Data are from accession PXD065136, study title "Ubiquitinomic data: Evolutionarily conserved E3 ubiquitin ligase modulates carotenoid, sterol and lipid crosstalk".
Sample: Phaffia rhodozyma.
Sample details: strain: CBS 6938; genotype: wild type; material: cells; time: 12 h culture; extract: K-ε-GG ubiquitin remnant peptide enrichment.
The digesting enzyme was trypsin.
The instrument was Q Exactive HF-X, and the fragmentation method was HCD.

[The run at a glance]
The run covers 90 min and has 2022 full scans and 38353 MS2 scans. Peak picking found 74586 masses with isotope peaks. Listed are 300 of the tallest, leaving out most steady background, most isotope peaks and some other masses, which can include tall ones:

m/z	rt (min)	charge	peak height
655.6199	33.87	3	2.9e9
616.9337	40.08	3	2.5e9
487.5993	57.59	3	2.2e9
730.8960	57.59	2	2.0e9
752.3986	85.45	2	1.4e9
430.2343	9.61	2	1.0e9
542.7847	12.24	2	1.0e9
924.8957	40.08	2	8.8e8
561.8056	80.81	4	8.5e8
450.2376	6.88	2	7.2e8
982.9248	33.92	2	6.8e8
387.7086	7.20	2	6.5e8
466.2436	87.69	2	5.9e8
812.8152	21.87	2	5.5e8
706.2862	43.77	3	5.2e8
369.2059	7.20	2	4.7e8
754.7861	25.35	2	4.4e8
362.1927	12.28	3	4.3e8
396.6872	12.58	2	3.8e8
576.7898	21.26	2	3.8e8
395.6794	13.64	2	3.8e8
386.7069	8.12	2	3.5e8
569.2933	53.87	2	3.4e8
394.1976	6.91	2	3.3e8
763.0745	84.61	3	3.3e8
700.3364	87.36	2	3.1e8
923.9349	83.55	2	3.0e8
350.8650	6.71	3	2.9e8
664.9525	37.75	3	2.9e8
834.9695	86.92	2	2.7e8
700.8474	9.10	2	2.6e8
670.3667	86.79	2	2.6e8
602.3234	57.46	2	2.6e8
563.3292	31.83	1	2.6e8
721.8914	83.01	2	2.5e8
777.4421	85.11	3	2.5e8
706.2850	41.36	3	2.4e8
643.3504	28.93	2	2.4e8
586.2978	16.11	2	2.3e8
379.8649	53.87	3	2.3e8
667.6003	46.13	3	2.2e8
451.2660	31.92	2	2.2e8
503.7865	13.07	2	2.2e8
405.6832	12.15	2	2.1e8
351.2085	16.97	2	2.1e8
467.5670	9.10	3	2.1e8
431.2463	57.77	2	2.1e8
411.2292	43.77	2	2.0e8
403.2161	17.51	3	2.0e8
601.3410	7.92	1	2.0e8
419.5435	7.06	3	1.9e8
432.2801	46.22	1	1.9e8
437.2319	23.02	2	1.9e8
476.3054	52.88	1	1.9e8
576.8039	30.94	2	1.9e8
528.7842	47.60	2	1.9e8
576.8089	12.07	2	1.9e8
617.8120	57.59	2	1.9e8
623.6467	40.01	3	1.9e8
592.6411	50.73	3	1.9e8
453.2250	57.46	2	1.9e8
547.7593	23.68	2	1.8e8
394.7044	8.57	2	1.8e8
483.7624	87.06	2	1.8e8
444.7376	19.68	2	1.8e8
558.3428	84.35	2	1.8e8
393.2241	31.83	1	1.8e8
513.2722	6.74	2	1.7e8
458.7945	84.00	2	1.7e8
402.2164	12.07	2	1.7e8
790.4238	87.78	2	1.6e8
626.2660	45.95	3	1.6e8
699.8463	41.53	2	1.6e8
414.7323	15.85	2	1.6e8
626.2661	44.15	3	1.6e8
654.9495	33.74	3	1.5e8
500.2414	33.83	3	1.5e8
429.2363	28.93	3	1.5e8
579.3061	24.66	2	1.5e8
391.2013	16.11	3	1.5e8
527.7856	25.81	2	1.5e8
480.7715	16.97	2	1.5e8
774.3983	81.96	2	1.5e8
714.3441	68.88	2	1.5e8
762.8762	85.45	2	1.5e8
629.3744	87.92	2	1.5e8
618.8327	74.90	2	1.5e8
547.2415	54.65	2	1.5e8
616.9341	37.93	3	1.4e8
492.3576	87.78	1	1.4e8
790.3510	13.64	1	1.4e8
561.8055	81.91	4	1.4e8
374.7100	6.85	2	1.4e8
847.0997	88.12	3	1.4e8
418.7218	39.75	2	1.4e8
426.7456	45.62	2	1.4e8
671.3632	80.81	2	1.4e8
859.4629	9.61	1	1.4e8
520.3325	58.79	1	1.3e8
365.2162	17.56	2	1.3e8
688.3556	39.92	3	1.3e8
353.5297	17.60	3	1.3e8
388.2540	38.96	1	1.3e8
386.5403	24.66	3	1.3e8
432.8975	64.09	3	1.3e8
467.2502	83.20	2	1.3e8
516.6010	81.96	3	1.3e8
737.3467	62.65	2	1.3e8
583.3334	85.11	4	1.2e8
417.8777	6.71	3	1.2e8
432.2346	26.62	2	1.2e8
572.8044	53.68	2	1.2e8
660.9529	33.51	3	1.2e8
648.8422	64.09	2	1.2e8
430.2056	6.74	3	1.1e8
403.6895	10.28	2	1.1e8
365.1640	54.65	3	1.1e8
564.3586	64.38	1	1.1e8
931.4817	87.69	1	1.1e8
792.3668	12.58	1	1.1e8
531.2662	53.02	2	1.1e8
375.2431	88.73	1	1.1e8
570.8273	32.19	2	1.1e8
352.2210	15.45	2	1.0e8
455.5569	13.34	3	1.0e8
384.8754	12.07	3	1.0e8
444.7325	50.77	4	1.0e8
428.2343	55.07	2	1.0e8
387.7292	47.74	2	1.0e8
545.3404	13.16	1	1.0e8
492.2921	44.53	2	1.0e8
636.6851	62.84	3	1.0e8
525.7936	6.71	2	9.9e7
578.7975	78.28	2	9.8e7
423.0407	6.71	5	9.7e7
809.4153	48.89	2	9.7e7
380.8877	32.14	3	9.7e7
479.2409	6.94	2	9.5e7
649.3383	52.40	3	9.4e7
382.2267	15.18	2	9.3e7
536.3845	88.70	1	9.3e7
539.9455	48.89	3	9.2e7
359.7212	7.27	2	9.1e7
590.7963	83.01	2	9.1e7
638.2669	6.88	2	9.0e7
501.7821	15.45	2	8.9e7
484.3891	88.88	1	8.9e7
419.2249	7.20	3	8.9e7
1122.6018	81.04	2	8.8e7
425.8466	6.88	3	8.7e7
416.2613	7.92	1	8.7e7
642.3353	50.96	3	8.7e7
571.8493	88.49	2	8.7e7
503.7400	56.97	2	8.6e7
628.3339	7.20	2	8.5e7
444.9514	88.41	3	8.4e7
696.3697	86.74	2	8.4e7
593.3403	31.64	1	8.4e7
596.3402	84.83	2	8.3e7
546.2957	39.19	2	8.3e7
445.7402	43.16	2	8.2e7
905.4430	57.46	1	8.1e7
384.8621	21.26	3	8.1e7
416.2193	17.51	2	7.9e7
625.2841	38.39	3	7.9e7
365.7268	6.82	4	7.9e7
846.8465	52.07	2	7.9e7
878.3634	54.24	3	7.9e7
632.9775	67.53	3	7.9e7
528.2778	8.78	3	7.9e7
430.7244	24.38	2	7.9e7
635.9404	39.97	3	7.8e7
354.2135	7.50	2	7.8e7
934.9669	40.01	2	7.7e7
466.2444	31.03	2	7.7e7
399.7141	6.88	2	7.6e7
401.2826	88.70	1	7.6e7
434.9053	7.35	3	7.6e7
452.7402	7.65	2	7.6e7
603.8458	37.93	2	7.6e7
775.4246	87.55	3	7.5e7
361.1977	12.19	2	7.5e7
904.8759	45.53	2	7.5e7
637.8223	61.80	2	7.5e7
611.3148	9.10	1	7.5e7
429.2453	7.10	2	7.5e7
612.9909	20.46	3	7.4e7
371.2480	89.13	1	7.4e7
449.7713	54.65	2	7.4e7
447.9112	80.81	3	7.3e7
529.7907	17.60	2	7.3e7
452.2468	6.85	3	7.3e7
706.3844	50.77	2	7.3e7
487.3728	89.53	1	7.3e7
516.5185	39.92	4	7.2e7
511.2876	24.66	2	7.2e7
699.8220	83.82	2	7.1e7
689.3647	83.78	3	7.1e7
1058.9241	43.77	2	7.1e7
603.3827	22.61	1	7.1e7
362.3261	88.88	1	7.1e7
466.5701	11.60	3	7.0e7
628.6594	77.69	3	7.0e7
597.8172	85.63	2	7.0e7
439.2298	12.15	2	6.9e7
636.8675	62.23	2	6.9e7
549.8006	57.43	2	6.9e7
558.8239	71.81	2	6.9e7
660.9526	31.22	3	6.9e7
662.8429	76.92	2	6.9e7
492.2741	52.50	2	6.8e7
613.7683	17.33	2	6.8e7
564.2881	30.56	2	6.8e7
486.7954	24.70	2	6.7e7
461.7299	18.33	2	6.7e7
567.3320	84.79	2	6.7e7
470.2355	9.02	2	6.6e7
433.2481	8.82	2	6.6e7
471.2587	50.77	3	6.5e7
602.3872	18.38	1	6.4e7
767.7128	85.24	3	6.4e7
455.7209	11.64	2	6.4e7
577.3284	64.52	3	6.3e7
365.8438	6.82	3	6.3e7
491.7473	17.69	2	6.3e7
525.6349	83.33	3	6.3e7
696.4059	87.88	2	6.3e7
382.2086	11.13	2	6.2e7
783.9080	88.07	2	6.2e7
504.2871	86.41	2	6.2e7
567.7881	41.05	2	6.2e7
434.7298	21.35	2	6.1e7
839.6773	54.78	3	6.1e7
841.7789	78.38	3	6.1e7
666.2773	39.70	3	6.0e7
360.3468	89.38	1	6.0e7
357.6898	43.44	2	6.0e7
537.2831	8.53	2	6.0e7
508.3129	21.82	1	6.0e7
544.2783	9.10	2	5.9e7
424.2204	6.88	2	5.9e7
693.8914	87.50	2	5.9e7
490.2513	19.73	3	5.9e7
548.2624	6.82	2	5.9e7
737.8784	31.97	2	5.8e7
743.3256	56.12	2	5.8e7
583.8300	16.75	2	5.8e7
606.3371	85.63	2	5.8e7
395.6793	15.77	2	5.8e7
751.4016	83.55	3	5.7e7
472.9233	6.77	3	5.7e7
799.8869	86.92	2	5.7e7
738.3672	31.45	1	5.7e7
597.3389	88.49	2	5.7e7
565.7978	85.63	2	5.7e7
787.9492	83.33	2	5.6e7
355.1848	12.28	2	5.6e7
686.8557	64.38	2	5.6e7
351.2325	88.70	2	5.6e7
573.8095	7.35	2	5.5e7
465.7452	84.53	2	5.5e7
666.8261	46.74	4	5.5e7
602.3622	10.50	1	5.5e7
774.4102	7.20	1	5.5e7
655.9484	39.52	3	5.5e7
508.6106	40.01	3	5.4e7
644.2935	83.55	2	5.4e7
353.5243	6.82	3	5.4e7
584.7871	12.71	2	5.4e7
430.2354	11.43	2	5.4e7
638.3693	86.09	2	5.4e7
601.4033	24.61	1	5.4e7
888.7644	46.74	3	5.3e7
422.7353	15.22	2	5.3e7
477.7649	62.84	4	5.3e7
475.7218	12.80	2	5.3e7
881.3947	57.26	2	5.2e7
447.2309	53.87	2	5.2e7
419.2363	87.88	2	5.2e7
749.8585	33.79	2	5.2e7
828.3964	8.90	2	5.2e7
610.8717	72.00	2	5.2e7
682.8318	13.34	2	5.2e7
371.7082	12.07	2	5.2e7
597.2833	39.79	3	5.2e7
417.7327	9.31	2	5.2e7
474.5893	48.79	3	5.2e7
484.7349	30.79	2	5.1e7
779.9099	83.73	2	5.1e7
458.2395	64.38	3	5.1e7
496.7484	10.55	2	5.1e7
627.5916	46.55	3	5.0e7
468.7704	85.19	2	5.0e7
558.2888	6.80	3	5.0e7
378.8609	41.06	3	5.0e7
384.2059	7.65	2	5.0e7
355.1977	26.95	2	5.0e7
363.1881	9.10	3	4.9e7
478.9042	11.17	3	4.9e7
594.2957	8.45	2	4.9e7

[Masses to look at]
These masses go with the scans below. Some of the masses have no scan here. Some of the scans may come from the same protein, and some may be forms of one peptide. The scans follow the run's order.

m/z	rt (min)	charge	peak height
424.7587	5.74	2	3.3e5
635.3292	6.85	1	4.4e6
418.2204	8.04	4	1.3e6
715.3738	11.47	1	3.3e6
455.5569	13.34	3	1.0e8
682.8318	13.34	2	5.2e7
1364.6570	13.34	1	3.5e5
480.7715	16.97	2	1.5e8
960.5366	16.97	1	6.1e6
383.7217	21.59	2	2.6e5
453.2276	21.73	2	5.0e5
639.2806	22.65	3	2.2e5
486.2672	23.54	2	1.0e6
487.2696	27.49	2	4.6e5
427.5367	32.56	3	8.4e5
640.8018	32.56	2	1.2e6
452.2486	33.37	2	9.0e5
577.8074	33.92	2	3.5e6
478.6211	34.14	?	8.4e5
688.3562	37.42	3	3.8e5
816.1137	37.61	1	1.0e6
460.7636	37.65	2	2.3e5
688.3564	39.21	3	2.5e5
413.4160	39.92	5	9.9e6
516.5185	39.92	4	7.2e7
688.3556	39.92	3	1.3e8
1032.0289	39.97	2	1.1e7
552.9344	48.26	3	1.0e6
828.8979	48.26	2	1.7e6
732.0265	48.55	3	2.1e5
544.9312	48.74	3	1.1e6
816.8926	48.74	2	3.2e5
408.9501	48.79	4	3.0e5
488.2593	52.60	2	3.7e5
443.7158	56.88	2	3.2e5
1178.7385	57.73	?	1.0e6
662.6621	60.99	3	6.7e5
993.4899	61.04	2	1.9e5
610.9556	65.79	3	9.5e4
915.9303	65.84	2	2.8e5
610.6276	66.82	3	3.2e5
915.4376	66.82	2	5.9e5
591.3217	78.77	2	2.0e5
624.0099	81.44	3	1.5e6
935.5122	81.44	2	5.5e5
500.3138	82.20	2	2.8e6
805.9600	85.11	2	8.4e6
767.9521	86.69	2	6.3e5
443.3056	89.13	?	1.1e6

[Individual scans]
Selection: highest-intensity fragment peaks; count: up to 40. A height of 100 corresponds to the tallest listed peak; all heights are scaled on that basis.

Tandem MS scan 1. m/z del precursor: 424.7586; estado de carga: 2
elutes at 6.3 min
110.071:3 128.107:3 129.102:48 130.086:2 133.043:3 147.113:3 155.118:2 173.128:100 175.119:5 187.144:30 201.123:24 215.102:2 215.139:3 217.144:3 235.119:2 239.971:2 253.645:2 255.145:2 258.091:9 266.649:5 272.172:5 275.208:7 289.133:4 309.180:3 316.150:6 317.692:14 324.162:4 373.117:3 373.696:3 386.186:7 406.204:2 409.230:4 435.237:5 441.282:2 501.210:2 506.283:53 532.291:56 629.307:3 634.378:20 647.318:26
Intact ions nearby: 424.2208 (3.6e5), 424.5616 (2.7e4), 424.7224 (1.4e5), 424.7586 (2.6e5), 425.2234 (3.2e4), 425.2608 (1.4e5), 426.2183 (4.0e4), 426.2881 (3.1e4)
Annotated peaks:
* 175.12 = y1 +R
* 272.17 = y2 +P
* 409.23 = y3 +H
* 506.28 = y4 +P
* 253.65 = y4 2+
* 634.38 = y5 +K
* 317.69 = y5 2+
* 215.14 = b2 +TI
* 255.15 = y2-NH3
* 309.18 = y5-NH3 2+
* 187.14 = a2
* 110.07 = imm. H
Match: TIKPHPR (confidence 0.99)
Source protein: Predicted N-acetyltransferase (A0A0F7SKX9, Phaffia rhodozyma)
Apparently also in the isolation window: TVDPC(cam)KK/2 at m/z 424.22, with y1 147.11, b2 201.12, y2 275.21, b3 316.15, y3 435.24, y4 532.29, y5 647.32

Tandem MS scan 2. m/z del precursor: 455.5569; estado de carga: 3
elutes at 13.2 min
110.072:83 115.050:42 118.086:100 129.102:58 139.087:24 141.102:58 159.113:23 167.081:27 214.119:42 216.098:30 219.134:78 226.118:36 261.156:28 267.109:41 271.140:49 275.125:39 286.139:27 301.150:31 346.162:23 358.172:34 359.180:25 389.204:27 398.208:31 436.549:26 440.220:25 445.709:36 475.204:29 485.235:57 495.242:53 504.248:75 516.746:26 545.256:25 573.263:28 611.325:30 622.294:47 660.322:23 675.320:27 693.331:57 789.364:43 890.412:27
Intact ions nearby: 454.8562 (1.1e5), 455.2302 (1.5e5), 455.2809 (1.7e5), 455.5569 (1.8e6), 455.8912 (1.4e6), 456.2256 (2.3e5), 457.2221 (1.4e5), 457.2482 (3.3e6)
Annotated peaks:
* 118.09 = y1 +V
* 219.13 = y2 +T
* 485.24 = y4 +HE
* 622.29 = y5 +H
* 693.33 = y6 +A
* 440.22 = y8 2+ +SV
* 504.25 = y10 2+ +GA
* 358.17 = b2 +DK(gg)
* 573.26 = b5 +GAS
* 675.32 = y6-H2O
* 495.24 = y10-H2O 2+
* 216.10 = int(GAS)
* 267.11 = int(HE)
* 275.13 = int(HH)
* 346.16 = int(AHH)
* 475.20 = int(AHHE)
* 110.07 = imm. H
Match: DK(gg)GASVAHHETV (confidence 0.99)
Source protein: Mfs monosaccharide transporter (A0A0F7ST99, Phaffia rhodozyma)

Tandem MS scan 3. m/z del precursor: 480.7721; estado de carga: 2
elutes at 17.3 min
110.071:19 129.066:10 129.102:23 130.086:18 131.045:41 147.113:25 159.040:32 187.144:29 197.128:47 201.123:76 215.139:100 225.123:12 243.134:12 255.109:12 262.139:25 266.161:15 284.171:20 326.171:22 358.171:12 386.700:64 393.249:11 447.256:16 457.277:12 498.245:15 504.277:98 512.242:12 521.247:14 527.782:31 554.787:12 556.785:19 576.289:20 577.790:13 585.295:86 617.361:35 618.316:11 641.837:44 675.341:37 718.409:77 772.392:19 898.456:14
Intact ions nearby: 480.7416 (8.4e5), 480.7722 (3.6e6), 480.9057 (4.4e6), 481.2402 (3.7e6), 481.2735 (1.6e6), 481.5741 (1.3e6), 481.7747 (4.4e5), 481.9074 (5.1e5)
Annotated peaks:
* 147.11 = y1 +K
* 262.14 = y2 +D
* 504.28 = y3 +K(gg)
* 617.36 = y4 +I
* 718.41 = y5 +T
* 243.13 = b2 +EI
* 129.10 = y1-H2O
* 130.09 = y1-NH3
* 225.12 = b2-H2O
* 326.17 = b3-H2O
* 215.14 = a2
* 457.28 = int(TIK(gg))
Match: EITIK(gg)DK (confidence 0.95)
Source protein: Mfs monosaccharide transporter (A0A0F7ST99, Phaffia rhodozyma)

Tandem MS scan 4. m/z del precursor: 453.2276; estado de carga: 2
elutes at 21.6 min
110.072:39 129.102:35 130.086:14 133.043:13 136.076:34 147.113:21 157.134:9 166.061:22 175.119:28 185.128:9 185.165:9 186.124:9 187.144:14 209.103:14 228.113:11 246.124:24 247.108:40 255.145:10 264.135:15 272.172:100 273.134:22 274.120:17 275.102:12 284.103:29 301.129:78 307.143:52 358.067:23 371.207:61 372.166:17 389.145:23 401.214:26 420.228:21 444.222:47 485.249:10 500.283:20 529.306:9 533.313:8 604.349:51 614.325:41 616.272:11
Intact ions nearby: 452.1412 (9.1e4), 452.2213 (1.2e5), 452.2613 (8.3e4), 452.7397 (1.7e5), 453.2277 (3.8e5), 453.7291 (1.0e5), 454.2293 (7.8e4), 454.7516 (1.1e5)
Annotated peaks:
* 175.12 = y1 +R
* 272.17 = y2 +P
* 401.21 = y3 +E
* 500.28 = y4 +V
* 614.33 = y5 +N
* 255.15 = y2-NH3
* 274.12 = b2-H2O
* 275.10 = b2-NH3
* 389.15 = b3-NH3
* 616.27 = b5-H2O
* 264.14 = a2
* 444.22 = precursor-H2O 2+
* 136.08 = imm. Y
Match: QYNVEPR (confidence 0.99)
Source protein: Vacuolar proton pump subunit B (A0A0F7SE87, Phaffia rhodozyma)

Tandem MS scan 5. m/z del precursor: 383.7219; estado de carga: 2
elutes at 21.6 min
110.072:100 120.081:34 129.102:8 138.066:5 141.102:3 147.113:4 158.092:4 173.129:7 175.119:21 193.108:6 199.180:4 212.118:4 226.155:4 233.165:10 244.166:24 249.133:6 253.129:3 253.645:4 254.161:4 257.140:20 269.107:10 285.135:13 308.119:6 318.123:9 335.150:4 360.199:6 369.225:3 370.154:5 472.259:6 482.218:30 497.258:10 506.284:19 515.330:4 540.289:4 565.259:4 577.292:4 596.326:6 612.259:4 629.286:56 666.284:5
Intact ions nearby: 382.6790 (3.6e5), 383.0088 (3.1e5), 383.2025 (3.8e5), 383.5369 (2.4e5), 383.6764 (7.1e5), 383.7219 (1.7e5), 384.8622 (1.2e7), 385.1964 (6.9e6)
Annotated peaks: none
Match: no confident match

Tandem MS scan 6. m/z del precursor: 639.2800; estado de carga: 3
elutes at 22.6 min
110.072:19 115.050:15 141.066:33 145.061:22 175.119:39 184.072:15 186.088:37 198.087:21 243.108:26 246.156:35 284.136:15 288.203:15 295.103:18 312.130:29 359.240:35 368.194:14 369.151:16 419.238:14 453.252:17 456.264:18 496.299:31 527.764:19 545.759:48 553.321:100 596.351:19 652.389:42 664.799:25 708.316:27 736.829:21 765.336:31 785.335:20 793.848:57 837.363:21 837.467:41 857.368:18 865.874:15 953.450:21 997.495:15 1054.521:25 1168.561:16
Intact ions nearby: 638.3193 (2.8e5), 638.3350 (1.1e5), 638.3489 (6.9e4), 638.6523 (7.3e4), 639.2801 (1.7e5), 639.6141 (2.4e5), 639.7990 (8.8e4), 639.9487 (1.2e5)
Annotated peaks:
* 175.12 = y1 +R
* 246.16 = y2 +A
* 359.24 = y3 +L
* 496.30 = y4 +H
* 553.32 = y5 +G
* 652.39 = y6 +V
* 837.47 = y8 +GQ
* 419.24 = y8 2+
* 997.50 = y9 +C(cam)
* 1054.52 = y10 +G
* 527.76 = y10 2+
* 1168.56 = y11 +N
* 664.80 = y12 2+ +C(cam)
* 708.32 = y13 2+ +S
* 736.83 = y14 2+ +G
* 765.34 = y15 2+ +G
* 793.85 = y16 2+ +G
* 837.36 = y17 2+ +S
* 865.87 = y18 2+ +G
* 115.05 = b2 +GG
* 186.09 = b3 +A
* 243.11 = b4 +G
* 785.34 = y16-NH3 2+
* 857.37 = y18-NH3 2+
* 312.13 = b5-H2O
* 369.15 = b6-H2O
* 145.06 = int(GS)
* 110.07 = imm. H
Match: GGAGSGGGSC(cam)NGC(cam)GQVGHLAR (confidence 0.75) / something else (confidence 0.25)

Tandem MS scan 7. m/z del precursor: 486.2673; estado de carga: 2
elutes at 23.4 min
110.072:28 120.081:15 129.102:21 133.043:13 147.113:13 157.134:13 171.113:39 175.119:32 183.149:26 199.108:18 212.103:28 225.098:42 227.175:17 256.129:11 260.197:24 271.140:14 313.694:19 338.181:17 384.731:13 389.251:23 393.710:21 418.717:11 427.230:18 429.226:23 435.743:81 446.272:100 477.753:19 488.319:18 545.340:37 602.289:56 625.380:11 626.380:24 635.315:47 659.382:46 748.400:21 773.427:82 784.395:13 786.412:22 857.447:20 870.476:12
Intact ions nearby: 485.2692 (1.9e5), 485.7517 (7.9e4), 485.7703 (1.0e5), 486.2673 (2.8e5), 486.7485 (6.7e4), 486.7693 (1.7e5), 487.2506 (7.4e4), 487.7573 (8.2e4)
Annotated peaks:
* 175.12 = y1 +R
* 389.25 = y3 +TL
* 446.27 = y4 +G
* 545.34 = y5 +V
* 659.38 = y6 +N
* 773.43 = y7 +N
* 870.48 = y8 +P
* 435.74 = y8 2+
* 199.11 = b2 +TP
* 427.23 = y8-NH3 2+
* 171.11 = a2
* 477.75 = precursor-NH3 2+
* 212.10 = int(PN)
* 271.14 = int(NVG)
Match: TPNNVGTLR (confidence 0.99)
Source protein: Predicted N-acetyltransferase (A0A0F7SKX9, Phaffia rhodozyma)

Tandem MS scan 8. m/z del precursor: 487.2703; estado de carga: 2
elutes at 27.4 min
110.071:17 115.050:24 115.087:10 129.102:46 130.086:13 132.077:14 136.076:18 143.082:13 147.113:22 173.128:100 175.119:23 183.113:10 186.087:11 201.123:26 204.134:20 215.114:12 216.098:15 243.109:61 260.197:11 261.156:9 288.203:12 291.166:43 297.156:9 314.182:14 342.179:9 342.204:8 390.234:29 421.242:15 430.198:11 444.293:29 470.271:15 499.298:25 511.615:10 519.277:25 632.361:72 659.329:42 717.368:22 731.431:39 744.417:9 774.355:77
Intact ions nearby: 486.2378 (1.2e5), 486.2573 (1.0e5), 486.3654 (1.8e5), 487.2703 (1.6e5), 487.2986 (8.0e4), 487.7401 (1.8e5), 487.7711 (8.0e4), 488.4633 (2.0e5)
Annotated peaks:
* 147.11 = y1 +K
* 204.13 = y2 +G
* 291.17 = y3 +S
* 390.23 = y4 +V
* 519.28 = y5 +E
* 632.36 = y6 +L
* 731.43 = y7 +V
* 115.05 = b2 +GG
* 243.11 = b3 +Q
* 342.18 = b4 +V
* 129.10 = y1-H2O
* 130.09 = y1-NH3
* 421.24 = y8-H2O 2+
* 215.11 = a3
* 314.18 = a4
* 342.20 = int(VLE)
Match: GGQVLEVSGK (confidence 0.99)
Source protein: Vacuolar proton pump subunit B (A0A0F7SE87, Phaffia rhodozyma)

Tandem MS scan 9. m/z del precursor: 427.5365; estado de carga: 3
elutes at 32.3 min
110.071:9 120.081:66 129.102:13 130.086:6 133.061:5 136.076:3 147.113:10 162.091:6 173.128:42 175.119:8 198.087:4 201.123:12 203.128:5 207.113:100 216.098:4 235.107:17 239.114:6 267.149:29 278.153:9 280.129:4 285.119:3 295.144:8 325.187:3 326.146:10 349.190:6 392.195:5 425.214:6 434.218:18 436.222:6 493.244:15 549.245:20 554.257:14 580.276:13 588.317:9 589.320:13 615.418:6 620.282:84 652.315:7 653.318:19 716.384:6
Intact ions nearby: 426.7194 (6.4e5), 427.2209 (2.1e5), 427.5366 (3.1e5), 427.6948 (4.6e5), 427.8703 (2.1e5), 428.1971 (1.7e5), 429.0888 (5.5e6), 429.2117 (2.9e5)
Annotated peaks:
* 147.11 = y1 +K
* 278.15 = y2 +M
* 349.19 = y3 +A
* 436.22 = y4 +S
* 493.24 = y5 +G
* 580.28 = y6 +S
* 326.15 = b3 +STH
* 425.21 = b4 +V
* 554.26 = b5 +E
* 129.10 = y1-H2O
* 130.09 = y1-NH3
* 198.09 = int(GSA-H2O)
* 216.10 = int(GSA)
* 110.07 = imm. H
* 120.08 = imm. F
Match: STHVEFSGSAMK (confidence 0.99)
Source protein: Vacuolar proton pump subunit B (A0A0F7SE87, Phaffia rhodozyma)

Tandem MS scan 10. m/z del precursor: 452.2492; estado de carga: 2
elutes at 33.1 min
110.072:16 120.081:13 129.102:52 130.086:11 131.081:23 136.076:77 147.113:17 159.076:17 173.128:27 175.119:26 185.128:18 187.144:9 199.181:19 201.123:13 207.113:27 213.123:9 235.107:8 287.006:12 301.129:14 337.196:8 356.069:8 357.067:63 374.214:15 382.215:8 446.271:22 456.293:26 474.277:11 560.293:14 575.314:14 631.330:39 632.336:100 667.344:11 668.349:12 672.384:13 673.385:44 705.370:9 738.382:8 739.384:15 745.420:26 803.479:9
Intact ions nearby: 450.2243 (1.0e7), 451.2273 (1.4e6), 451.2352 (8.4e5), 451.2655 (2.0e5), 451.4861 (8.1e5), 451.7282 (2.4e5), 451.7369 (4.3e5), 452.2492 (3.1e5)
Annotated peaks:
* 175.12 = y1 +R
* 446.27 = y4 +GLT
* 575.31 = y5 +E
* 632.34 = y6 +G
* 745.42 = y7 +I
* 159.08 = b2 +SA
* 131.08 = a2
Match: SAIGEGLTR (confidence 0.99)
Source protein: Vacuolar proton pump subunit B (A0A0F7SE87, Phaffia rhodozyma)

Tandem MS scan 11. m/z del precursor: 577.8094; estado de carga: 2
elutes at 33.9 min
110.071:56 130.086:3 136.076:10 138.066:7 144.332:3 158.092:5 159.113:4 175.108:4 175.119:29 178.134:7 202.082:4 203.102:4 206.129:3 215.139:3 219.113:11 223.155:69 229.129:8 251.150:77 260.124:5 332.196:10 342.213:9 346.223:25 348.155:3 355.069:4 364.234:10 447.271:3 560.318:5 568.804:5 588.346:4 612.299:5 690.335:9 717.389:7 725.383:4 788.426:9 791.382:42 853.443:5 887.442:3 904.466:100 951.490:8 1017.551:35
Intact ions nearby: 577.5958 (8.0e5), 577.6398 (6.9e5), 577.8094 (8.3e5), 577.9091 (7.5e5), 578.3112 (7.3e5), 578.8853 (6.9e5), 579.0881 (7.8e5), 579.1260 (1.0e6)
Annotated peaks:
* 175.12 = y1 +R
* 690.34 = y5
* 791.38 = y6 +T
* 904.47 = y7 +I
* 1017.55 = y8 +L
* 251.15 = b2 +HL
* 364.23 = b3 +I
* 158.09 = y1-NH3
* 887.44 = y7-NH3
* 346.22 = b3-H2O
* 447.27 = b4-H2O
* 223.16 = a2
* 568.80 = precursor-H2O 2+
* 215.14 = int(IT)
* 110.07 = imm. H
Match: HLITLNQC(cam)R (confidence 0.99)
Source protein: RmlC-like jelly roll fold (A0A0F7SMV2, Phaffia rhodozyma)

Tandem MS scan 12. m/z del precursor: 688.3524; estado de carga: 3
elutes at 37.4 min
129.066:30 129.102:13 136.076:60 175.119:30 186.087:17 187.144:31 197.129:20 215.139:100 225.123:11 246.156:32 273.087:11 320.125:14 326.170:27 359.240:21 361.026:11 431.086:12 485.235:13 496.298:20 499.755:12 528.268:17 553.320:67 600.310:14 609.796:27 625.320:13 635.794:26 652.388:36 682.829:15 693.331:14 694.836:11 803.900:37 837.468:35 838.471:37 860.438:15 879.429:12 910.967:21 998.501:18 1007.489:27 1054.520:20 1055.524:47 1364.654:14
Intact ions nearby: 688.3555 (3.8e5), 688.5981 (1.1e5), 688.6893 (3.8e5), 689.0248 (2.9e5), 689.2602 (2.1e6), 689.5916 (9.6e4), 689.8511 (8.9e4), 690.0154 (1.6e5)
Annotated peaks:
* 485.24 = y4
* 693.33 = y6 +AH
* 879.43 = y8 +SV
* 1007.49 = y10 +GA
* 625.32 = y11 2+ +K(gg)
* 1364.65 = y12 +D
* 682.83 = y12 2+
* 803.90 = y13 2+ +K(gg)
* 860.44 = y14 2+ +I
* 910.97 = y15 2+ +T
* 225.12 = b2-H2O
* 326.17 = b3-H2O
* 215.14 = a2
* 600.31 = int(K(gg)DK(gg))
Match: EITIK(gg)DK(gg)GASVAHHETV (confidence 0.90)
Source protein: Mfs monosaccharide transporter (A0A0F7ST99, Phaffia rhodozyma)

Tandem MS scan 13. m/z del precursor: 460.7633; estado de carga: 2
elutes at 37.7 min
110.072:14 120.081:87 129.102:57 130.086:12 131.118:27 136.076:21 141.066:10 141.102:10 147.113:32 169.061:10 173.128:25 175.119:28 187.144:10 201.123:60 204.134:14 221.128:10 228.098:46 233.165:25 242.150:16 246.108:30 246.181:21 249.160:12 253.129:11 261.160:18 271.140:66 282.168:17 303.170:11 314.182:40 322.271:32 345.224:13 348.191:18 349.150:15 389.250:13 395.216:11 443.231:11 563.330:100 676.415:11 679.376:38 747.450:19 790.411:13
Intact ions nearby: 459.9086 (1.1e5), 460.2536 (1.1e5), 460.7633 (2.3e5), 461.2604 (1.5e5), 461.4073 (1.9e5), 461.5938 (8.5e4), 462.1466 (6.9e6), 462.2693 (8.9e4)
Annotated peaks:
* 147.11 = y1 +K
* 679.38 = y6
* 242.15 = b2 +LQ
* 129.10 = y1-H2O
* 130.09 = y1-NH3
* 201.12 = y2-NH3
* 790.41 = y7-NH3
* 136.08 = imm. Y
Match: LQAYNLAK (confidence 0.90)
Source protein: Vacuolar H-ATPase V1 sector, subunit C (A0A0F7SUN0, Phaffia rhodozyma)

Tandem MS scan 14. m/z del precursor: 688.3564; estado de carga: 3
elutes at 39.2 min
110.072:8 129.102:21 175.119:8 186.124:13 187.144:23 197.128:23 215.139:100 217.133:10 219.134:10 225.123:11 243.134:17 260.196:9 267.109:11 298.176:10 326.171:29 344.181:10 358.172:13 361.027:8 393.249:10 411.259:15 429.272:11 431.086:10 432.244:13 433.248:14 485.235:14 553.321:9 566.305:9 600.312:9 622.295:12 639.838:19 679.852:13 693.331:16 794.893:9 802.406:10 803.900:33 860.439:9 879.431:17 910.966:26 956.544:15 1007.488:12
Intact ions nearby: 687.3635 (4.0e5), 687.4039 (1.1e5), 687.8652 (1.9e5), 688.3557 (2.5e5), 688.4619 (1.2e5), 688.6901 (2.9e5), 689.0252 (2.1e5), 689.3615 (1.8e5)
The same precursor as scan 12, but 2 min later. Recurring here: that scan's y4, y6, y8, y10, y13 2+, y14 2+ and y15 2+.
Annotated peaks:
* 219.13 = y2 +TV
* 485.24 = y4 +HE
* 622.30 = y5 +H
* 693.33 = y6 +A
* 879.43 = y8 +SV
* 1007.49 = y10 +GA
* 803.90 = y13 2+ +K(gg)DK(gg)
* 860.44 = y14 2+ +I
* 910.97 = y15 2+ +T
* 243.13 = b2 +EI
* 344.18 = b3 +T
* 794.89 = y13-H2O 2+
* 225.12 = b2-H2O
* 326.17 = b3-H2O
* 215.14 = a2
* 267.11 = int(HE)
* 358.17 = int(K(gg)D)
* 600.31 = int(K(gg)DK(gg))
* 110.07 = imm. H
Match: EITIK(gg)DK(gg)GASVAHHETV (confidence 0.90)
Source protein: Mfs monosaccharide transporter (A0A0F7ST99, Phaffia rhodozyma)

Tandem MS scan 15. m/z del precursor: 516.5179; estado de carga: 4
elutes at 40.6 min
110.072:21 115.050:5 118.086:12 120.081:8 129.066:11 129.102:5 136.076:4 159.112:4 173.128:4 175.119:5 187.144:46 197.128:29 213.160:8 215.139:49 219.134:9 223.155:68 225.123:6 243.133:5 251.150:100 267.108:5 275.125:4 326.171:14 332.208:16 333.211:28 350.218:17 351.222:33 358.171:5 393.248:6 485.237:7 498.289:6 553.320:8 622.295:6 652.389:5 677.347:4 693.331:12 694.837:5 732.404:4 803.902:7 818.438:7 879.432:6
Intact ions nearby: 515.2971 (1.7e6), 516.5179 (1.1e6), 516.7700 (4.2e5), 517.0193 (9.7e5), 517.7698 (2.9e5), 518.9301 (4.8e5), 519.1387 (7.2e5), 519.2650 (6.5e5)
The same neutral mass as scan 14, at another charge. The peaks in common include scan 14's b2, y2, y4, y5, y6, y8 and y13 2+.
Annotated peaks:
* 118.09 = y1 +V
* 219.13 = y2 +T
* 485.24 = y4 +HE
* 622.30 = y5 +H
* 693.33 = y6 +A
* 879.43 = y8 +SV
* 803.90 = y13 2+
* 243.13 = b2 +EI
* 225.12 = b2-H2O
* 326.17 = b3-H2O
* 215.14 = a2
* 110.07 = imm. H
Match: EITIK(gg)DK(gg)GASVAHHETV (confidence 0.85) / something else (confidence 0.15)
Source protein: Mfs monosaccharide transporter (A0A0F7ST99, Phaffia rhodozyma)

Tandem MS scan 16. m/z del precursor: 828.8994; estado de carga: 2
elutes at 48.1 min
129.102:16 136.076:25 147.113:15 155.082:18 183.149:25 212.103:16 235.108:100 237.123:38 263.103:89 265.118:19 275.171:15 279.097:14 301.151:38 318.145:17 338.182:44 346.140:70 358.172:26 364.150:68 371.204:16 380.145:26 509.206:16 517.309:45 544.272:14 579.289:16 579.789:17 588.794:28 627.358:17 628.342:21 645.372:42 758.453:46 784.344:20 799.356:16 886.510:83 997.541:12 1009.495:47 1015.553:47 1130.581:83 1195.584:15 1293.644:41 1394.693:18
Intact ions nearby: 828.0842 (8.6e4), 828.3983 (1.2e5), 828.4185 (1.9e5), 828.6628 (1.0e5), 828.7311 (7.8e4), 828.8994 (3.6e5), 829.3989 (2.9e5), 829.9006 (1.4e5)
Annotated peaks:
* 147.11 = y1 +K
* 275.17 = y2 +Q
* 517.31 = y3 +K(gg)
* 645.37 = y4 +Q
* 758.45 = y5 +I
* 886.51 = y7 +GA
* 1015.55 = y8 +E
* 1130.58 = y9 +D
* 1293.64 = y10 +Y
* 1394.69 = y11 +T
* 263.10 = b2 +DF
* 364.15 = b3 +T
* 129.10 = y1-H2O
* 627.36 = y4-H2O
* 628.34 = y4-NH3
* 997.54 = y8-H2O
* 346.14 = b3-H2O
* 509.21 = b4-H2O
* 235.11 = a2
* 237.12 = int(TY-CO)
* 265.12 = int(TY)
* 279.10 = int(YD)
* 371.20 = int(QK(gg))
* 380.15 = int(TYD)
* 136.08 = imm. Y
Match: DFTYDEGAIQK(gg)QK (confidence 0.99)
Source protein: Vacuolar H-ATPase V1 sector, subunit C (A0A0F7SUN0, Phaffia rhodozyma)

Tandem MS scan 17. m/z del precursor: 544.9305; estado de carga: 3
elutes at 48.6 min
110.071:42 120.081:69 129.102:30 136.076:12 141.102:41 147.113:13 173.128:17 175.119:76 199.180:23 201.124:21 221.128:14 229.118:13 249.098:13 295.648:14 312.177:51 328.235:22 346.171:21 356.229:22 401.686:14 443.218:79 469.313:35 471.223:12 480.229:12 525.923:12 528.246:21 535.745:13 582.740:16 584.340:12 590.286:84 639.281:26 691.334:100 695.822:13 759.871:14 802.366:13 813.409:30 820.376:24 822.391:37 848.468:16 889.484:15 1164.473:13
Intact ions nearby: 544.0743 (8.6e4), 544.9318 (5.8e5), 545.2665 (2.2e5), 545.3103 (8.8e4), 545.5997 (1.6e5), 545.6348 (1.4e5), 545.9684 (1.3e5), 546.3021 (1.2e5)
Annotated peaks:
* 175.12 = y1 +R
* 312.18 = y2 +H
* 443.22 = y3 +M
* 590.29 = y4 +F
* 295.65 = y4 2+
* 691.33 = y5 +T
* 346.17 = y5 2+
* 820.38 = y6 +E
* 1164.47 = y9 +DND
* 582.74 = y9 2+
* 639.28 = y10 2+ +I
* 695.82 = y11 2+ +L
* 356.23 = b2 +K(gg)L
* 469.31 = b3 +I
* 584.34 = b4 +D
* 813.41 = b6 +ND
* 802.37 = y6-H2O
* 401.69 = y6-H2O 2+
* 328.24 = a2
* 201.12 = int(ID-CO)
* 229.12 = int(ID)
* 110.07 = imm. H
* 120.08 = imm. F
Match: K(gg)LIDNDETFMHR (confidence 0.99)
Source protein: Mfs monosaccharide transporter (A0A0F7ST99, Phaffia rhodozyma)

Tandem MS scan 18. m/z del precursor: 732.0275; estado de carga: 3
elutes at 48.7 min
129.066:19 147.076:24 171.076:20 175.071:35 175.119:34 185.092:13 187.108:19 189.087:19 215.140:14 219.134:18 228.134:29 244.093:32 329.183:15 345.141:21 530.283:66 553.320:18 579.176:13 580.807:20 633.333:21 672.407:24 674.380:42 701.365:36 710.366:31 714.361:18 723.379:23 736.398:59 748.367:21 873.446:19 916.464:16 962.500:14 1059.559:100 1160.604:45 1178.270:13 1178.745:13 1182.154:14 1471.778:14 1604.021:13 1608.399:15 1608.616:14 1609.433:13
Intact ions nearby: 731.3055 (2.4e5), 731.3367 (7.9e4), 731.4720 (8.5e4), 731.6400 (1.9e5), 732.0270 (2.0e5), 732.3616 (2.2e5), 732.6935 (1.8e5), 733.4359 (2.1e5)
Annotated peaks:
* 633.33 = y7
* 962.50 = y9 +SK(gg)
* 1059.56 = y10 +P
* 530.28 = y10 2+
* 1160.60 = y11 +T
* 580.81 = y11 2+
* 1471.78 = y14 +PTL
* 736.40 = y14 2+
* 916.46 = y18 2+
* 175.07 = b2 +SS
* 244.09 = b3-H2O
* 345.14 = b4-H2O
* 147.08 = a2
* 129.07 = int(GA)
* 171.08 = int(ST-H2O)
* 185.09 = int(PS)
* 189.09 = int(ST)
* 215.14 = int(TL)
Match: SSSTSGTDPTLTPSK(gg)GAFGGPK (confidence 0.80) / SSSTSGTDPTLTPSKGAFGGPK(gg) (confidence 0.10)
Source protein: DUF7082 domain-containing protein (A0A0F7SSG5, Phaffia rhodozyma)

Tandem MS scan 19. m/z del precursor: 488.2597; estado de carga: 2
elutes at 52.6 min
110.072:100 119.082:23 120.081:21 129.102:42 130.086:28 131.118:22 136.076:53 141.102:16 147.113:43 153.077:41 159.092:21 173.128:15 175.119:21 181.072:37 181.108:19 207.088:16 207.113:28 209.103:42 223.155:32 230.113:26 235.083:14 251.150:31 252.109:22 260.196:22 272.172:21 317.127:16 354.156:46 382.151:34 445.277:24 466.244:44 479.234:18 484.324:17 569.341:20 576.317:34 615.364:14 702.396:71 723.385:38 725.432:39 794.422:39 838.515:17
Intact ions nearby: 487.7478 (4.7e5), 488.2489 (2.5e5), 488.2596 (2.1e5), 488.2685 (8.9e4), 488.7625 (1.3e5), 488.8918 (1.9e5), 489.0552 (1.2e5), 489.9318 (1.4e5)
Annotated peaks:
* 175.12 = y1 +R
* 272.17 = y2 +P
* 484.32 = y4 +IV
* 615.36 = y5 +M
* 702.40 = y6 +S
Match: LC(cam)SMIVPR (confidence 0.90)
Source protein: Vacuolar H-ATPase V1 sector, subunit C (A0A0F7SUN0, Phaffia rhodozyma)

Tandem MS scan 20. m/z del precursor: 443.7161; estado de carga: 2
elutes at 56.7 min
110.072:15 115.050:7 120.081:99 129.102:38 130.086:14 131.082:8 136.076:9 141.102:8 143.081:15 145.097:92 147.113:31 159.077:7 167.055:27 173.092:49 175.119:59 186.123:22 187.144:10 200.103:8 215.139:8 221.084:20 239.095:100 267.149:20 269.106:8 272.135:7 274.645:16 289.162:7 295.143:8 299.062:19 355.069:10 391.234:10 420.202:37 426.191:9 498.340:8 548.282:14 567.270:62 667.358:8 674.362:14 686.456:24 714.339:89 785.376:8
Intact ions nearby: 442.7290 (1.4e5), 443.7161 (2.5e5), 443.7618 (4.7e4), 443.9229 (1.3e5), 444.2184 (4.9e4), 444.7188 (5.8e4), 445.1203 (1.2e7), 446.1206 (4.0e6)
Annotated peaks:
* 175.12 = y1 +R
* 289.16 = y2 +N
* 420.20 = y3 +M
* 567.27 = y4 +F
* 714.34 = y5 +F
* 785.38 = y6 +A
* 173.09 = b2 +TA
* 272.14 = y2-NH3
* 145.10 = a2
* 267.15 = int(FF-CO)
* 295.14 = int(FF)
* 120.08 = imm. F
Match: TAFFMNR (confidence 0.99)
Source protein: Molecular chaperone (DnaJ superfamily) (A0A0F7SV21, Phaffia rhodozyma)

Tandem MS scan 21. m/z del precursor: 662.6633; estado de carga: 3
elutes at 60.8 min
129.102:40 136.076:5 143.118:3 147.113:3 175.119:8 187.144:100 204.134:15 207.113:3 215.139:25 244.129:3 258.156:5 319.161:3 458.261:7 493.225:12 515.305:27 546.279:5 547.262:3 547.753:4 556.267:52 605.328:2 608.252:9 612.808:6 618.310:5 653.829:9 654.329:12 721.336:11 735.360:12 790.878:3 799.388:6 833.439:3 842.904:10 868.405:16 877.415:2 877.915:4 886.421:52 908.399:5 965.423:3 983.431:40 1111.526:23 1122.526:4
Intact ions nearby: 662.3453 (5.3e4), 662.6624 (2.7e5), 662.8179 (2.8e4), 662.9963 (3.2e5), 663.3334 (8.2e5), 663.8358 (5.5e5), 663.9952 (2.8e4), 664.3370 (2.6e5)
Annotated peaks:
* 175.12 = y1 +R
* 515.31 = y4 +PSR
* 258.16 = y4 2+
* 618.31 = y11 2+
* 653.83 = y12 2+ +A
* 735.36 = y13 2+ +Y
* 799.39 = y14 2+ +Q
* 842.90 = y15 2+ +S
* 886.42 = y16 2+ +S
* 215.14 = b2 +TL
* 790.88 = y14-NH3 2+
* 877.42 = y16-H2O 2+
* 877.92 = y16-NH3 2+
* 187.14 = a2
* 136.08 = imm. Y
* 654.33 = y12 2+ isotope
Match: TLSSQYAYLASNGDPSRR (confidence 0.90)
Source protein: Vacuolar H-ATPase V1 sector, subunit C (A0A0F7SUN0, Phaffia rhodozyma)

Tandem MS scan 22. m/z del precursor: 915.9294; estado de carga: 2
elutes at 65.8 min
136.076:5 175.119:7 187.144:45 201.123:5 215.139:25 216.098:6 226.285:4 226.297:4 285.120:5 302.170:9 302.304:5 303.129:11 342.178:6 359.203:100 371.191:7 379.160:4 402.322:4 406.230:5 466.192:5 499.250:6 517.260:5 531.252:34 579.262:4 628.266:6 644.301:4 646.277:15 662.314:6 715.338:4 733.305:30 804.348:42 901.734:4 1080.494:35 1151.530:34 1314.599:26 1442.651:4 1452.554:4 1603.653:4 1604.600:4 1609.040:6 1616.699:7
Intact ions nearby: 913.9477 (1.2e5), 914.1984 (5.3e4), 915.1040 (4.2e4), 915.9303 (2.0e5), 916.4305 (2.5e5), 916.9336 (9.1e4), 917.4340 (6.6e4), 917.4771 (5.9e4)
Annotated peaks:
* 175.12 = y1 +R
* 359.20 = y3 +PS
* 531.25 = y5 +GD
* 646.28 = y6 +N(deam)
* 733.31 = y7 +S
* 804.35 = y8 +A
* 1080.49 = y10 +YL
* 1151.53 = y11 +A
* 1314.60 = y12 +Y
* 1442.65 = y13 +Q
* 215.14 = b2 +TL
* 302.17 = b3 +S
* 517.26 = b5 +SQ
* 342.18 = y3-NH3
* 628.27 = y6-H2O
* 371.19 = b4-H2O
* 499.25 = b5-H2O
* 662.31 = b6-H2O
* 187.14 = a2
* 201.12 = int(LS)
* 216.10 = int(SQ)
* 285.12 = int(SSQ-H2O)
* 303.13 = int(SSQ)
* 379.16 = int(SQY)
* 466.19 = int(SSQY)
* 136.08 = imm. Y
Match: TLSSQYAYLASN(deam)GDPSR (confidence 0.99)
Source protein: Vacuolar H-ATPase V1 sector, subunit C (A0A0F7SUN0, Phaffia rhodozyma)

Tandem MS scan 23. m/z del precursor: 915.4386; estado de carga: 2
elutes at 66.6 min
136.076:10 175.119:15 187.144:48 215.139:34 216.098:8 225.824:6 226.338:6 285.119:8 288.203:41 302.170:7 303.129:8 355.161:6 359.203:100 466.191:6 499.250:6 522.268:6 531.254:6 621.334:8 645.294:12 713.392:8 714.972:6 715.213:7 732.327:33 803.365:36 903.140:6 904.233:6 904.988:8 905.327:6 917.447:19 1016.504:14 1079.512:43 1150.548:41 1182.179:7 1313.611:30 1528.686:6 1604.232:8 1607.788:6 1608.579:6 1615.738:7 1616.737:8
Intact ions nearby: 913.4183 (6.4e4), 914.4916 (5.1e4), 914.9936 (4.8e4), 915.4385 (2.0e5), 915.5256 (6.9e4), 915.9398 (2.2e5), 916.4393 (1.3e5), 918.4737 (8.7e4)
Relative to scan 22, this peptide measures about 0.98 Da lighter. Shared peaks include that scan's b2, b3, y1, y3 and y5. Shifted by that mass: that scan's y6 to 645.29, y7 to 732.33, y8 to 803.37, y10 to 1079.51, y11 to 1150.55.
Annotated peaks:
* 175.12 = y1 +R
* 359.20 = y3 +PS
* 531.25 = y5 +GD
* 645.29 = y6 +N
* 732.33 = y7 +S
* 803.37 = y8 +A
* 1079.51 = y10 +YL
* 1150.55 = y11 +A
* 1313.61 = y12 +Y
* 1615.74 = y15 +SSQ
* 215.14 = b2 +TL
* 302.17 = b3 +S
* 499.25 = b5-H2O
* 187.14 = a2
* 216.10 = int(SQ)
* 285.12 = int(SSQ-H2O)
* 303.13 = int(SSQ)
* 466.19 = int(SSQY)
* 136.08 = imm. Y
* 1616.74 = y15 isotope
Match: TLSSQYAYLASNGDPSR (confidence 0.99)
Source protein: Vacuolar H-ATPase V1 sector, subunit C (A0A0F7SUN0, Phaffia rhodozyma)

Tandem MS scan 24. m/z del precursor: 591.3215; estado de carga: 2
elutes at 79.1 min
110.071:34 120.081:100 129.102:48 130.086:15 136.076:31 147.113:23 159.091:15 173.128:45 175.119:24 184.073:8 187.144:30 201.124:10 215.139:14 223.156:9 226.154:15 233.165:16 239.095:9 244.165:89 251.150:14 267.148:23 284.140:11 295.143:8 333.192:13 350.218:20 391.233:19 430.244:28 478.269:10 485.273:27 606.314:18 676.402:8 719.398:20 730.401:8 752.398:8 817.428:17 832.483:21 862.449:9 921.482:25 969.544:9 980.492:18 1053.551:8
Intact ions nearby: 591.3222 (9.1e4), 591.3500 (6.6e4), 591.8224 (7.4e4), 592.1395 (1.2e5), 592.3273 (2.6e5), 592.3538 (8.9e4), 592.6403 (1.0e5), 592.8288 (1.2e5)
Annotated peaks:
* 147.11 = y1 +K
* 333.19 = y2 +W
* 430.24 = y3 +P
* 752.40 = b6
* 129.10 = y1-H2O
* 130.09 = y1-NH3
* 120.08 = imm. F
* 136.08 = imm. Y
* 159.09 = imm. W
Match: KAEYFLPWK (confidence 0.99)
Source protein: RmlC-like jelly roll fold (A0A0F7SMV2, Phaffia rhodozyma)

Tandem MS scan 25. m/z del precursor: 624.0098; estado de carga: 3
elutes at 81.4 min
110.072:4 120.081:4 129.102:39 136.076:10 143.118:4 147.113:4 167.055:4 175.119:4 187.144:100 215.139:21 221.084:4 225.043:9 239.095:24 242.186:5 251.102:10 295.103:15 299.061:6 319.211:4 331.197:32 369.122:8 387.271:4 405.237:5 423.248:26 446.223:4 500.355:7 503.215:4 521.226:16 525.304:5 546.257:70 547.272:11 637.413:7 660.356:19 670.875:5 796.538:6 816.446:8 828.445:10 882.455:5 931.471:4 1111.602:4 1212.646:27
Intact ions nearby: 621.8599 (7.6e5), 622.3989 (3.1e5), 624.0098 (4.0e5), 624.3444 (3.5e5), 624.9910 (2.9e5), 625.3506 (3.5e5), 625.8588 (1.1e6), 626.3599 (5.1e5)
Annotated peaks:
* 147.11 = y1 +K
* 331.20 = y3 +PS
* 446.22 = y4 +D
* 547.27 = y5 +T
* 660.36 = y6 +L
* 816.45 = y8 +GV
* 931.47 = y9 +D
* 1212.65 = y12 +PAL
* 670.88 = y13 2+ +K
* 828.45 = y16 2+ +SDI
* 215.14 = b2 +TL
* 1111.60 = b11
* 129.10 = y1-H2O
* 187.14 = a2
* 242.19 = int(IK)
Match: TLSDIKPALDGVLTDPSK (confidence 0.99)
Source protein: Vacuolar H-ATPase V1 sector, subunit C (A0A0F7SUN0, Phaffia rhodozyma)

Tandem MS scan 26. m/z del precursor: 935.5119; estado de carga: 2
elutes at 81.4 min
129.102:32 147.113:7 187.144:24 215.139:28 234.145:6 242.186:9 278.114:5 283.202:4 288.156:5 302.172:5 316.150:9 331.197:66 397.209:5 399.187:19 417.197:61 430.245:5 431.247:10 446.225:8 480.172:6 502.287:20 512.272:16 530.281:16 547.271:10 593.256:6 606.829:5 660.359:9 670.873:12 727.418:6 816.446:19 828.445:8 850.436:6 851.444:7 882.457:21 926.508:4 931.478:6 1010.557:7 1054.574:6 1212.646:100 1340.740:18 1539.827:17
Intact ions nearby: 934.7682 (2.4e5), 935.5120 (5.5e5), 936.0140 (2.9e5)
The same neutral mass as scan 25, at another charge and at about the same time. The peaks in common include that scan's y4, y5, y6, y8, y9, y12, y13 2+ and y16 2+.
Annotated peaks:
* 147.11 = y1 +K
* 234.15 = y2 +S
* 331.20 = y3 +P
* 446.23 = y4 +D
* 547.27 = y5 +T
* 660.36 = y6 +L
* 816.45 = y8 +GV
* 931.48 = y9 +D
* 1212.65 = y12 +PAL
* 606.83 = y12 2+
* 1340.74 = y13 +K
* 670.87 = y13 2+
* 727.42 = y14 2+ +I
* 828.45 = y16 2+ +SD
* 215.14 = b2 +TL
* 302.17 = b3 +S
* 417.20 = b4 +D
* 530.28 = b5 +I
* 1054.57 = b10
* 1539.83 = b15
* 129.10 = y1-H2O
* 399.19 = b4-H2O
* 512.27 = b5-H2O
* 187.14 = a2
* 502.29 = a5
* 926.51 = precursor-H2O 2+
* 242.19 = int(IK)
* 316.15 = int(LSD)
* 397.21 = int(PALD)
Match: TLSDIKPALDGVLTDPSK (confidence 0.99)
Source protein: Vacuolar H-ATPase V1 sector, subunit C (A0A0F7SUN0, Phaffia rhodozyma)

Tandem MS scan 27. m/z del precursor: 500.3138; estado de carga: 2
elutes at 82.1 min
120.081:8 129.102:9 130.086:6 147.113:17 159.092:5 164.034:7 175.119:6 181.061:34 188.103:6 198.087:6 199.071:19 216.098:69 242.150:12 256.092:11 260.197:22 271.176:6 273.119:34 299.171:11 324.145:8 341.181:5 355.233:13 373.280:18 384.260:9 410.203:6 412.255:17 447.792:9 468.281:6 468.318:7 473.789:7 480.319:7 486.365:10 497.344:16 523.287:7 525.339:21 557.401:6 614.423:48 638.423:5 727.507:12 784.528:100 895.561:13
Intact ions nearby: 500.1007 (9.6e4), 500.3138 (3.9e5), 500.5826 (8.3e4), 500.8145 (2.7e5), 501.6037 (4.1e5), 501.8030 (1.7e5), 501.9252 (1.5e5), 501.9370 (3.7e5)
Annotated peaks:
* 147.11 = y1 +K
* 260.20 = y2 +L
* 373.28 = y3 +L
* 486.37 = y4 +L
* 557.40 = y5 +A
* 614.42 = y6 +G
* 727.51 = y7 +L
* 784.53 = y8 +G
* 216.10 = b2 +SQ
* 273.12 = b3 +G
* 129.10 = y1-H2O
* 130.09 = y1-NH3
* 895.56 = y9-NH3
* 198.09 = b2-H2O
* 199.07 = b2-NH3
* 256.09 = b3-NH3
* 188.10 = a2
* 242.15 = int(LGA)
* 299.17 = int(QGL)
* 355.23 = int(LGAL)
Match: SQGLGALLLK (confidence 0.99)
Source protein: Predicted N-acetyltransferase (A0A0F7SKX9, Phaffia rhodozyma)

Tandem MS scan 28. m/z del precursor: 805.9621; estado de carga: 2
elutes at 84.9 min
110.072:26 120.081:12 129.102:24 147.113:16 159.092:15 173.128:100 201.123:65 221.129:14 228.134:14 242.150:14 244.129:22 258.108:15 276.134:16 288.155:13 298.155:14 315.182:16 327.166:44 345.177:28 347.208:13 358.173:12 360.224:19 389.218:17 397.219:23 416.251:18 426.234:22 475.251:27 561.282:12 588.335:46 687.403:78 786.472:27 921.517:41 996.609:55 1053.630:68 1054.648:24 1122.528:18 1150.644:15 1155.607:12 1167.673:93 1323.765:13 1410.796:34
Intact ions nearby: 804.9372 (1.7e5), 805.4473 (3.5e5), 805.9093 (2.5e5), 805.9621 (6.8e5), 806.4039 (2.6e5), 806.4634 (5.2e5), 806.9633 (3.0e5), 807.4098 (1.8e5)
Annotated peaks:
* 147.11 = y1 +K
* 360.22 = y3 +NV
* 475.25 = y4 +D
* 588.34 = y5 +L
* 687.40 = y6 +V
* 786.47 = y7 +V
* 996.61 = y9 +PL
* 1053.63 = y10 +G
* 1167.67 = y11 +N
* 1323.77 = y13 +GV
* 1410.80 = y14 +S
* 201.12 = b2 +TV
* 288.16 = b3 +S
* 345.18 = b4 +G
* 129.10 = y1-H2O
* 1150.64 = y11-NH3
* 327.17 = b4-H2O
* 426.23 = b5-H2O
* 173.13 = a2
* 244.13 = int(VSG)
* 358.17 = int(SGVN)
Match: TVSGVNGPLVVLDNVK (confidence 0.99)
Source protein: Vacuolar proton pump subunit B (A0A0F7SE87, Phaffia rhodozyma)

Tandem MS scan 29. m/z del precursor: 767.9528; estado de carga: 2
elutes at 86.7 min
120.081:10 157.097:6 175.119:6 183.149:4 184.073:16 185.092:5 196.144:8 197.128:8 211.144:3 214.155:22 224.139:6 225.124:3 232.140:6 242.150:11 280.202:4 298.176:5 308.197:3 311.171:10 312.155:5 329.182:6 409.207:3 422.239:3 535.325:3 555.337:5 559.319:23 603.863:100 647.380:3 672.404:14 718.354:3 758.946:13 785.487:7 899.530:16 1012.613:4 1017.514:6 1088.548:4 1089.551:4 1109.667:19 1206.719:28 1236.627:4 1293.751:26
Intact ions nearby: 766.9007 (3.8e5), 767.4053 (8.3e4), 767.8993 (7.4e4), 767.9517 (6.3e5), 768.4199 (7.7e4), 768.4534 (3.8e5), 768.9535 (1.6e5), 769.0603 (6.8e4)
Annotated peaks:
* 175.12 = y1 +R
* 559.32 = y5
* 672.40 = y6 +L
* 785.49 = y7 +I
* 899.53 = y8 +N
* 1012.61 = y9 +I
* 1109.67 = y10 +P
* 555.34 = y10 2+
* 1206.72 = y11 +P
* 603.86 = y11 2+
* 1293.75 = y12 +S
* 647.38 = y12 2+
* 242.15 = b2 +QI
* 329.18 = b3 +S
* 224.14 = b2-H2O
* 225.12 = b2-NH3
* 311.17 = b3-H2O
* 312.16 = b3-NH3
* 409.21 = b4-NH3
* 214.16 = a2
* 758.95 = precursor-H2O 2+
* 157.10 = int(SP-CO)
* 183.15 = int(PI-CO)
* 185.09 = int(SP)
* 211.14 = int(PI)
* 298.18 = int(ISP)
* 308.20 = int(PPI)
* 422.24 = int(PPIN)
* 535.33 = int(PPINI)
Match: QISPPINILPSLSR (confidence 0.99)
Source protein: Vacuolar proton pump subunit B (A0A0F7SE87, Phaffia rhodozyma)

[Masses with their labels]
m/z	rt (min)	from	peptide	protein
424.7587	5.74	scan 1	TIKPHPR	Predicted N-acetyltransferase (A0A0F7SKX9)
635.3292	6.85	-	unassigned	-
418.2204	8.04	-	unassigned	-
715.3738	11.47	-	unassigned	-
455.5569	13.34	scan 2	DK(gg)GASVAHHETV	Mfs monosaccharide transporter (A0A0F7ST99)
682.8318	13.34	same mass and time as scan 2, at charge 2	DK(gg)GASVAHHETV	Mfs monosaccharide transporter (A0A0F7ST99)
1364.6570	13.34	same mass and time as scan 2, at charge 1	DK(gg)GASVAHHETV	Mfs monosaccharide transporter (A0A0F7ST99)
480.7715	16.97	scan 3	EITIK(gg)DK	Mfs monosaccharide transporter (A0A0F7ST99)
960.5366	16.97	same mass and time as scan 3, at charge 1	EITIK(gg)DK	Mfs monosaccharide transporter (A0A0F7ST99)
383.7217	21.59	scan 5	unassigned	-
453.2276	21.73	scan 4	QYNVEPR	Vacuolar proton pump subunit B (A0A0F7SE87)
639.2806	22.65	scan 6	GGAGSGGGSC(cam)NGC(cam)GQVGHLAR (uncertain)	-
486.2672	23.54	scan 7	TPNNVGTLR	Predicted N-acetyltransferase (A0A0F7SKX9)
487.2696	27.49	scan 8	GGQVLEVSGK	Vacuolar proton pump subunit B (A0A0F7SE87)
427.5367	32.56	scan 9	STHVEFSGSAMK	Vacuolar proton pump subunit B (A0A0F7SE87)
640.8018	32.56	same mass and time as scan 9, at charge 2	STHVEFSGSAMK	Vacuolar proton pump subunit B (A0A0F7SE87)
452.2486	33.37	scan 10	SAIGEGLTR	Vacuolar proton pump subunit B (A0A0F7SE87)
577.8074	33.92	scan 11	HLITLNQC(cam)R	RmlC-like jelly roll fold (A0A0F7SMV2)
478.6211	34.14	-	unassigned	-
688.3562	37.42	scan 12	EITIK(gg)DK(gg)GASVAHHETV	Mfs monosaccharide transporter (A0A0F7ST99)
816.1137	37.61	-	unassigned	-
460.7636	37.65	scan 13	LQAYNLAK	Vacuolar H-ATPase V1 sector, subunit C (A0A0F7SUN0)
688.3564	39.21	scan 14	EITIK(gg)DK(gg)GASVAHHETV	Mfs monosaccharide transporter (A0A0F7ST99)
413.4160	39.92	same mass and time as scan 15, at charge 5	EITIK(gg)DK(gg)GASVAHHETV	Mfs monosaccharide transporter (A0A0F7ST99)
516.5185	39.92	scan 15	EITIK(gg)DK(gg)GASVAHHETV	Mfs monosaccharide transporter (A0A0F7ST99)
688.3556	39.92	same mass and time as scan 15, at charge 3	EITIK(gg)DK(gg)GASVAHHETV	Mfs monosaccharide transporter (A0A0F7ST99)
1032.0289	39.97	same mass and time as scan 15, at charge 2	EITIK(gg)DK(gg)GASVAHHETV	Mfs monosaccharide transporter (A0A0F7ST99)
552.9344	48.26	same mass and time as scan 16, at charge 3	DFTYDEGAIQK(gg)QK	Vacuolar H-ATPase V1 sector, subunit C (A0A0F7SUN0)
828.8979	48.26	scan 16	DFTYDEGAIQK(gg)QK	Vacuolar H-ATPase V1 sector, subunit C (A0A0F7SUN0)
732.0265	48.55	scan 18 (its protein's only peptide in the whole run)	SSSTSGTDPTLTPSK(gg)GAFGGPK (site uncertain)	DUF7082 domain-containing protein (A0A0F7SSG5) (rests on one peptide)
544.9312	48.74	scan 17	K(gg)LIDNDETFMHR	Mfs monosaccharide transporter (A0A0F7ST99)
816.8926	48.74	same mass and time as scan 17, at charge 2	K(gg)LIDNDETFMHR	Mfs monosaccharide transporter (A0A0F7ST99)
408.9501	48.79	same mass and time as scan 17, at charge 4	K(gg)LIDNDETFMHR	Mfs monosaccharide transporter (A0A0F7ST99)
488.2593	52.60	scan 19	LC(cam)SMIVPR	Vacuolar H-ATPase V1 sector, subunit C (A0A0F7SUN0)
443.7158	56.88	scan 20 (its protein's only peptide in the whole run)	TAFFMNR	Molecular chaperone (DnaJ superfamily) (A0A0F7SV21) (rests on one peptide)
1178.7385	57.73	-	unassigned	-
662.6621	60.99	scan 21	TLSSQYAYLASNGDPSRR	Vacuolar H-ATPase V1 sector, subunit C (A0A0F7SUN0)
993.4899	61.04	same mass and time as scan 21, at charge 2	TLSSQYAYLASNGDPSRR	Vacuolar H-ATPase V1 sector, subunit C (A0A0F7SUN0)
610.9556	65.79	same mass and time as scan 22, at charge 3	TLSSQYAYLASN(deam)GDPSR	Vacuolar H-ATPase V1 sector, subunit C (A0A0F7SUN0)
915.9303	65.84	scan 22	TLSSQYAYLASN(deam)GDPSR	Vacuolar H-ATPase V1 sector, subunit C (A0A0F7SUN0)
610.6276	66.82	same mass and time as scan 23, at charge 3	TLSSQYAYLASNGDPSR	Vacuolar H-ATPase V1 sector, subunit C (A0A0F7SUN0)
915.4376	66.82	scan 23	TLSSQYAYLASNGDPSR	Vacuolar H-ATPase V1 sector, subunit C (A0A0F7SUN0)
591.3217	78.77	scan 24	KAEYFLPWK	RmlC-like jelly roll fold (A0A0F7SMV2)
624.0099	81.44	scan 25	TLSDIKPALDGVLTDPSK	Vacuolar H-ATPase V1 sector, subunit C (A0A0F7SUN0)
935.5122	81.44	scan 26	TLSDIKPALDGVLTDPSK	Vacuolar H-ATPase V1 sector, subunit C (A0A0F7SUN0)
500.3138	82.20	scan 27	SQGLGALLLK	Predicted N-acetyltransferase (A0A0F7SKX9)
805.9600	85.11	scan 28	TVSGVNGPLVVLDNVK	Vacuolar proton pump subunit B (A0A0F7SE87)
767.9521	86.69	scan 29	QISPPINILPSLSR	Vacuolar proton pump subunit B (A0A0F7SE87)
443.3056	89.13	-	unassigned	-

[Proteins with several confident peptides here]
- Scans 1, 7 and 27: 3 peptides of Predicted N-acetyltransferase (A0A0F7SKX9, Phaffia rhodozyma). These scans cover residues 33-39, 46-54 and 139-148 of its 214 residues.
- Scans 2, 3, 12, 14, 15 and 17: 4 peptides of Mfs monosaccharide transporter (A0A0F7ST99, Phaffia rhodozyma). These scans cover residues 513-541 of its 541 residues.
- Scans 4, 8, 9, 10, 28 and 29: 6 peptides of Vacuolar proton pump subunit B (A0A0F7SE87, Phaffia rhodozyma). These scans cover residues 22-28, 33-48, 67-76, 93-104, 374-387 and 391-399 of its 515 residues.
- Scans 11 and 24: 2 peptides of RmlC-like jelly roll fold (A0A0F7SMV2, Phaffia rhodozyma). These scans cover residues 348-365 of its 424 residues.
- Scans 13, 16, 19, 21, 22, 23, 25 and 26: 6 peptides of Vacuolar H-ATPase V1 sector, subunit C (A0A0F7SUN0, Phaffia rhodozyma). These scans cover residues 22-39, 150-157, 215-222, 261-273 and 345-362 of its 678 residues.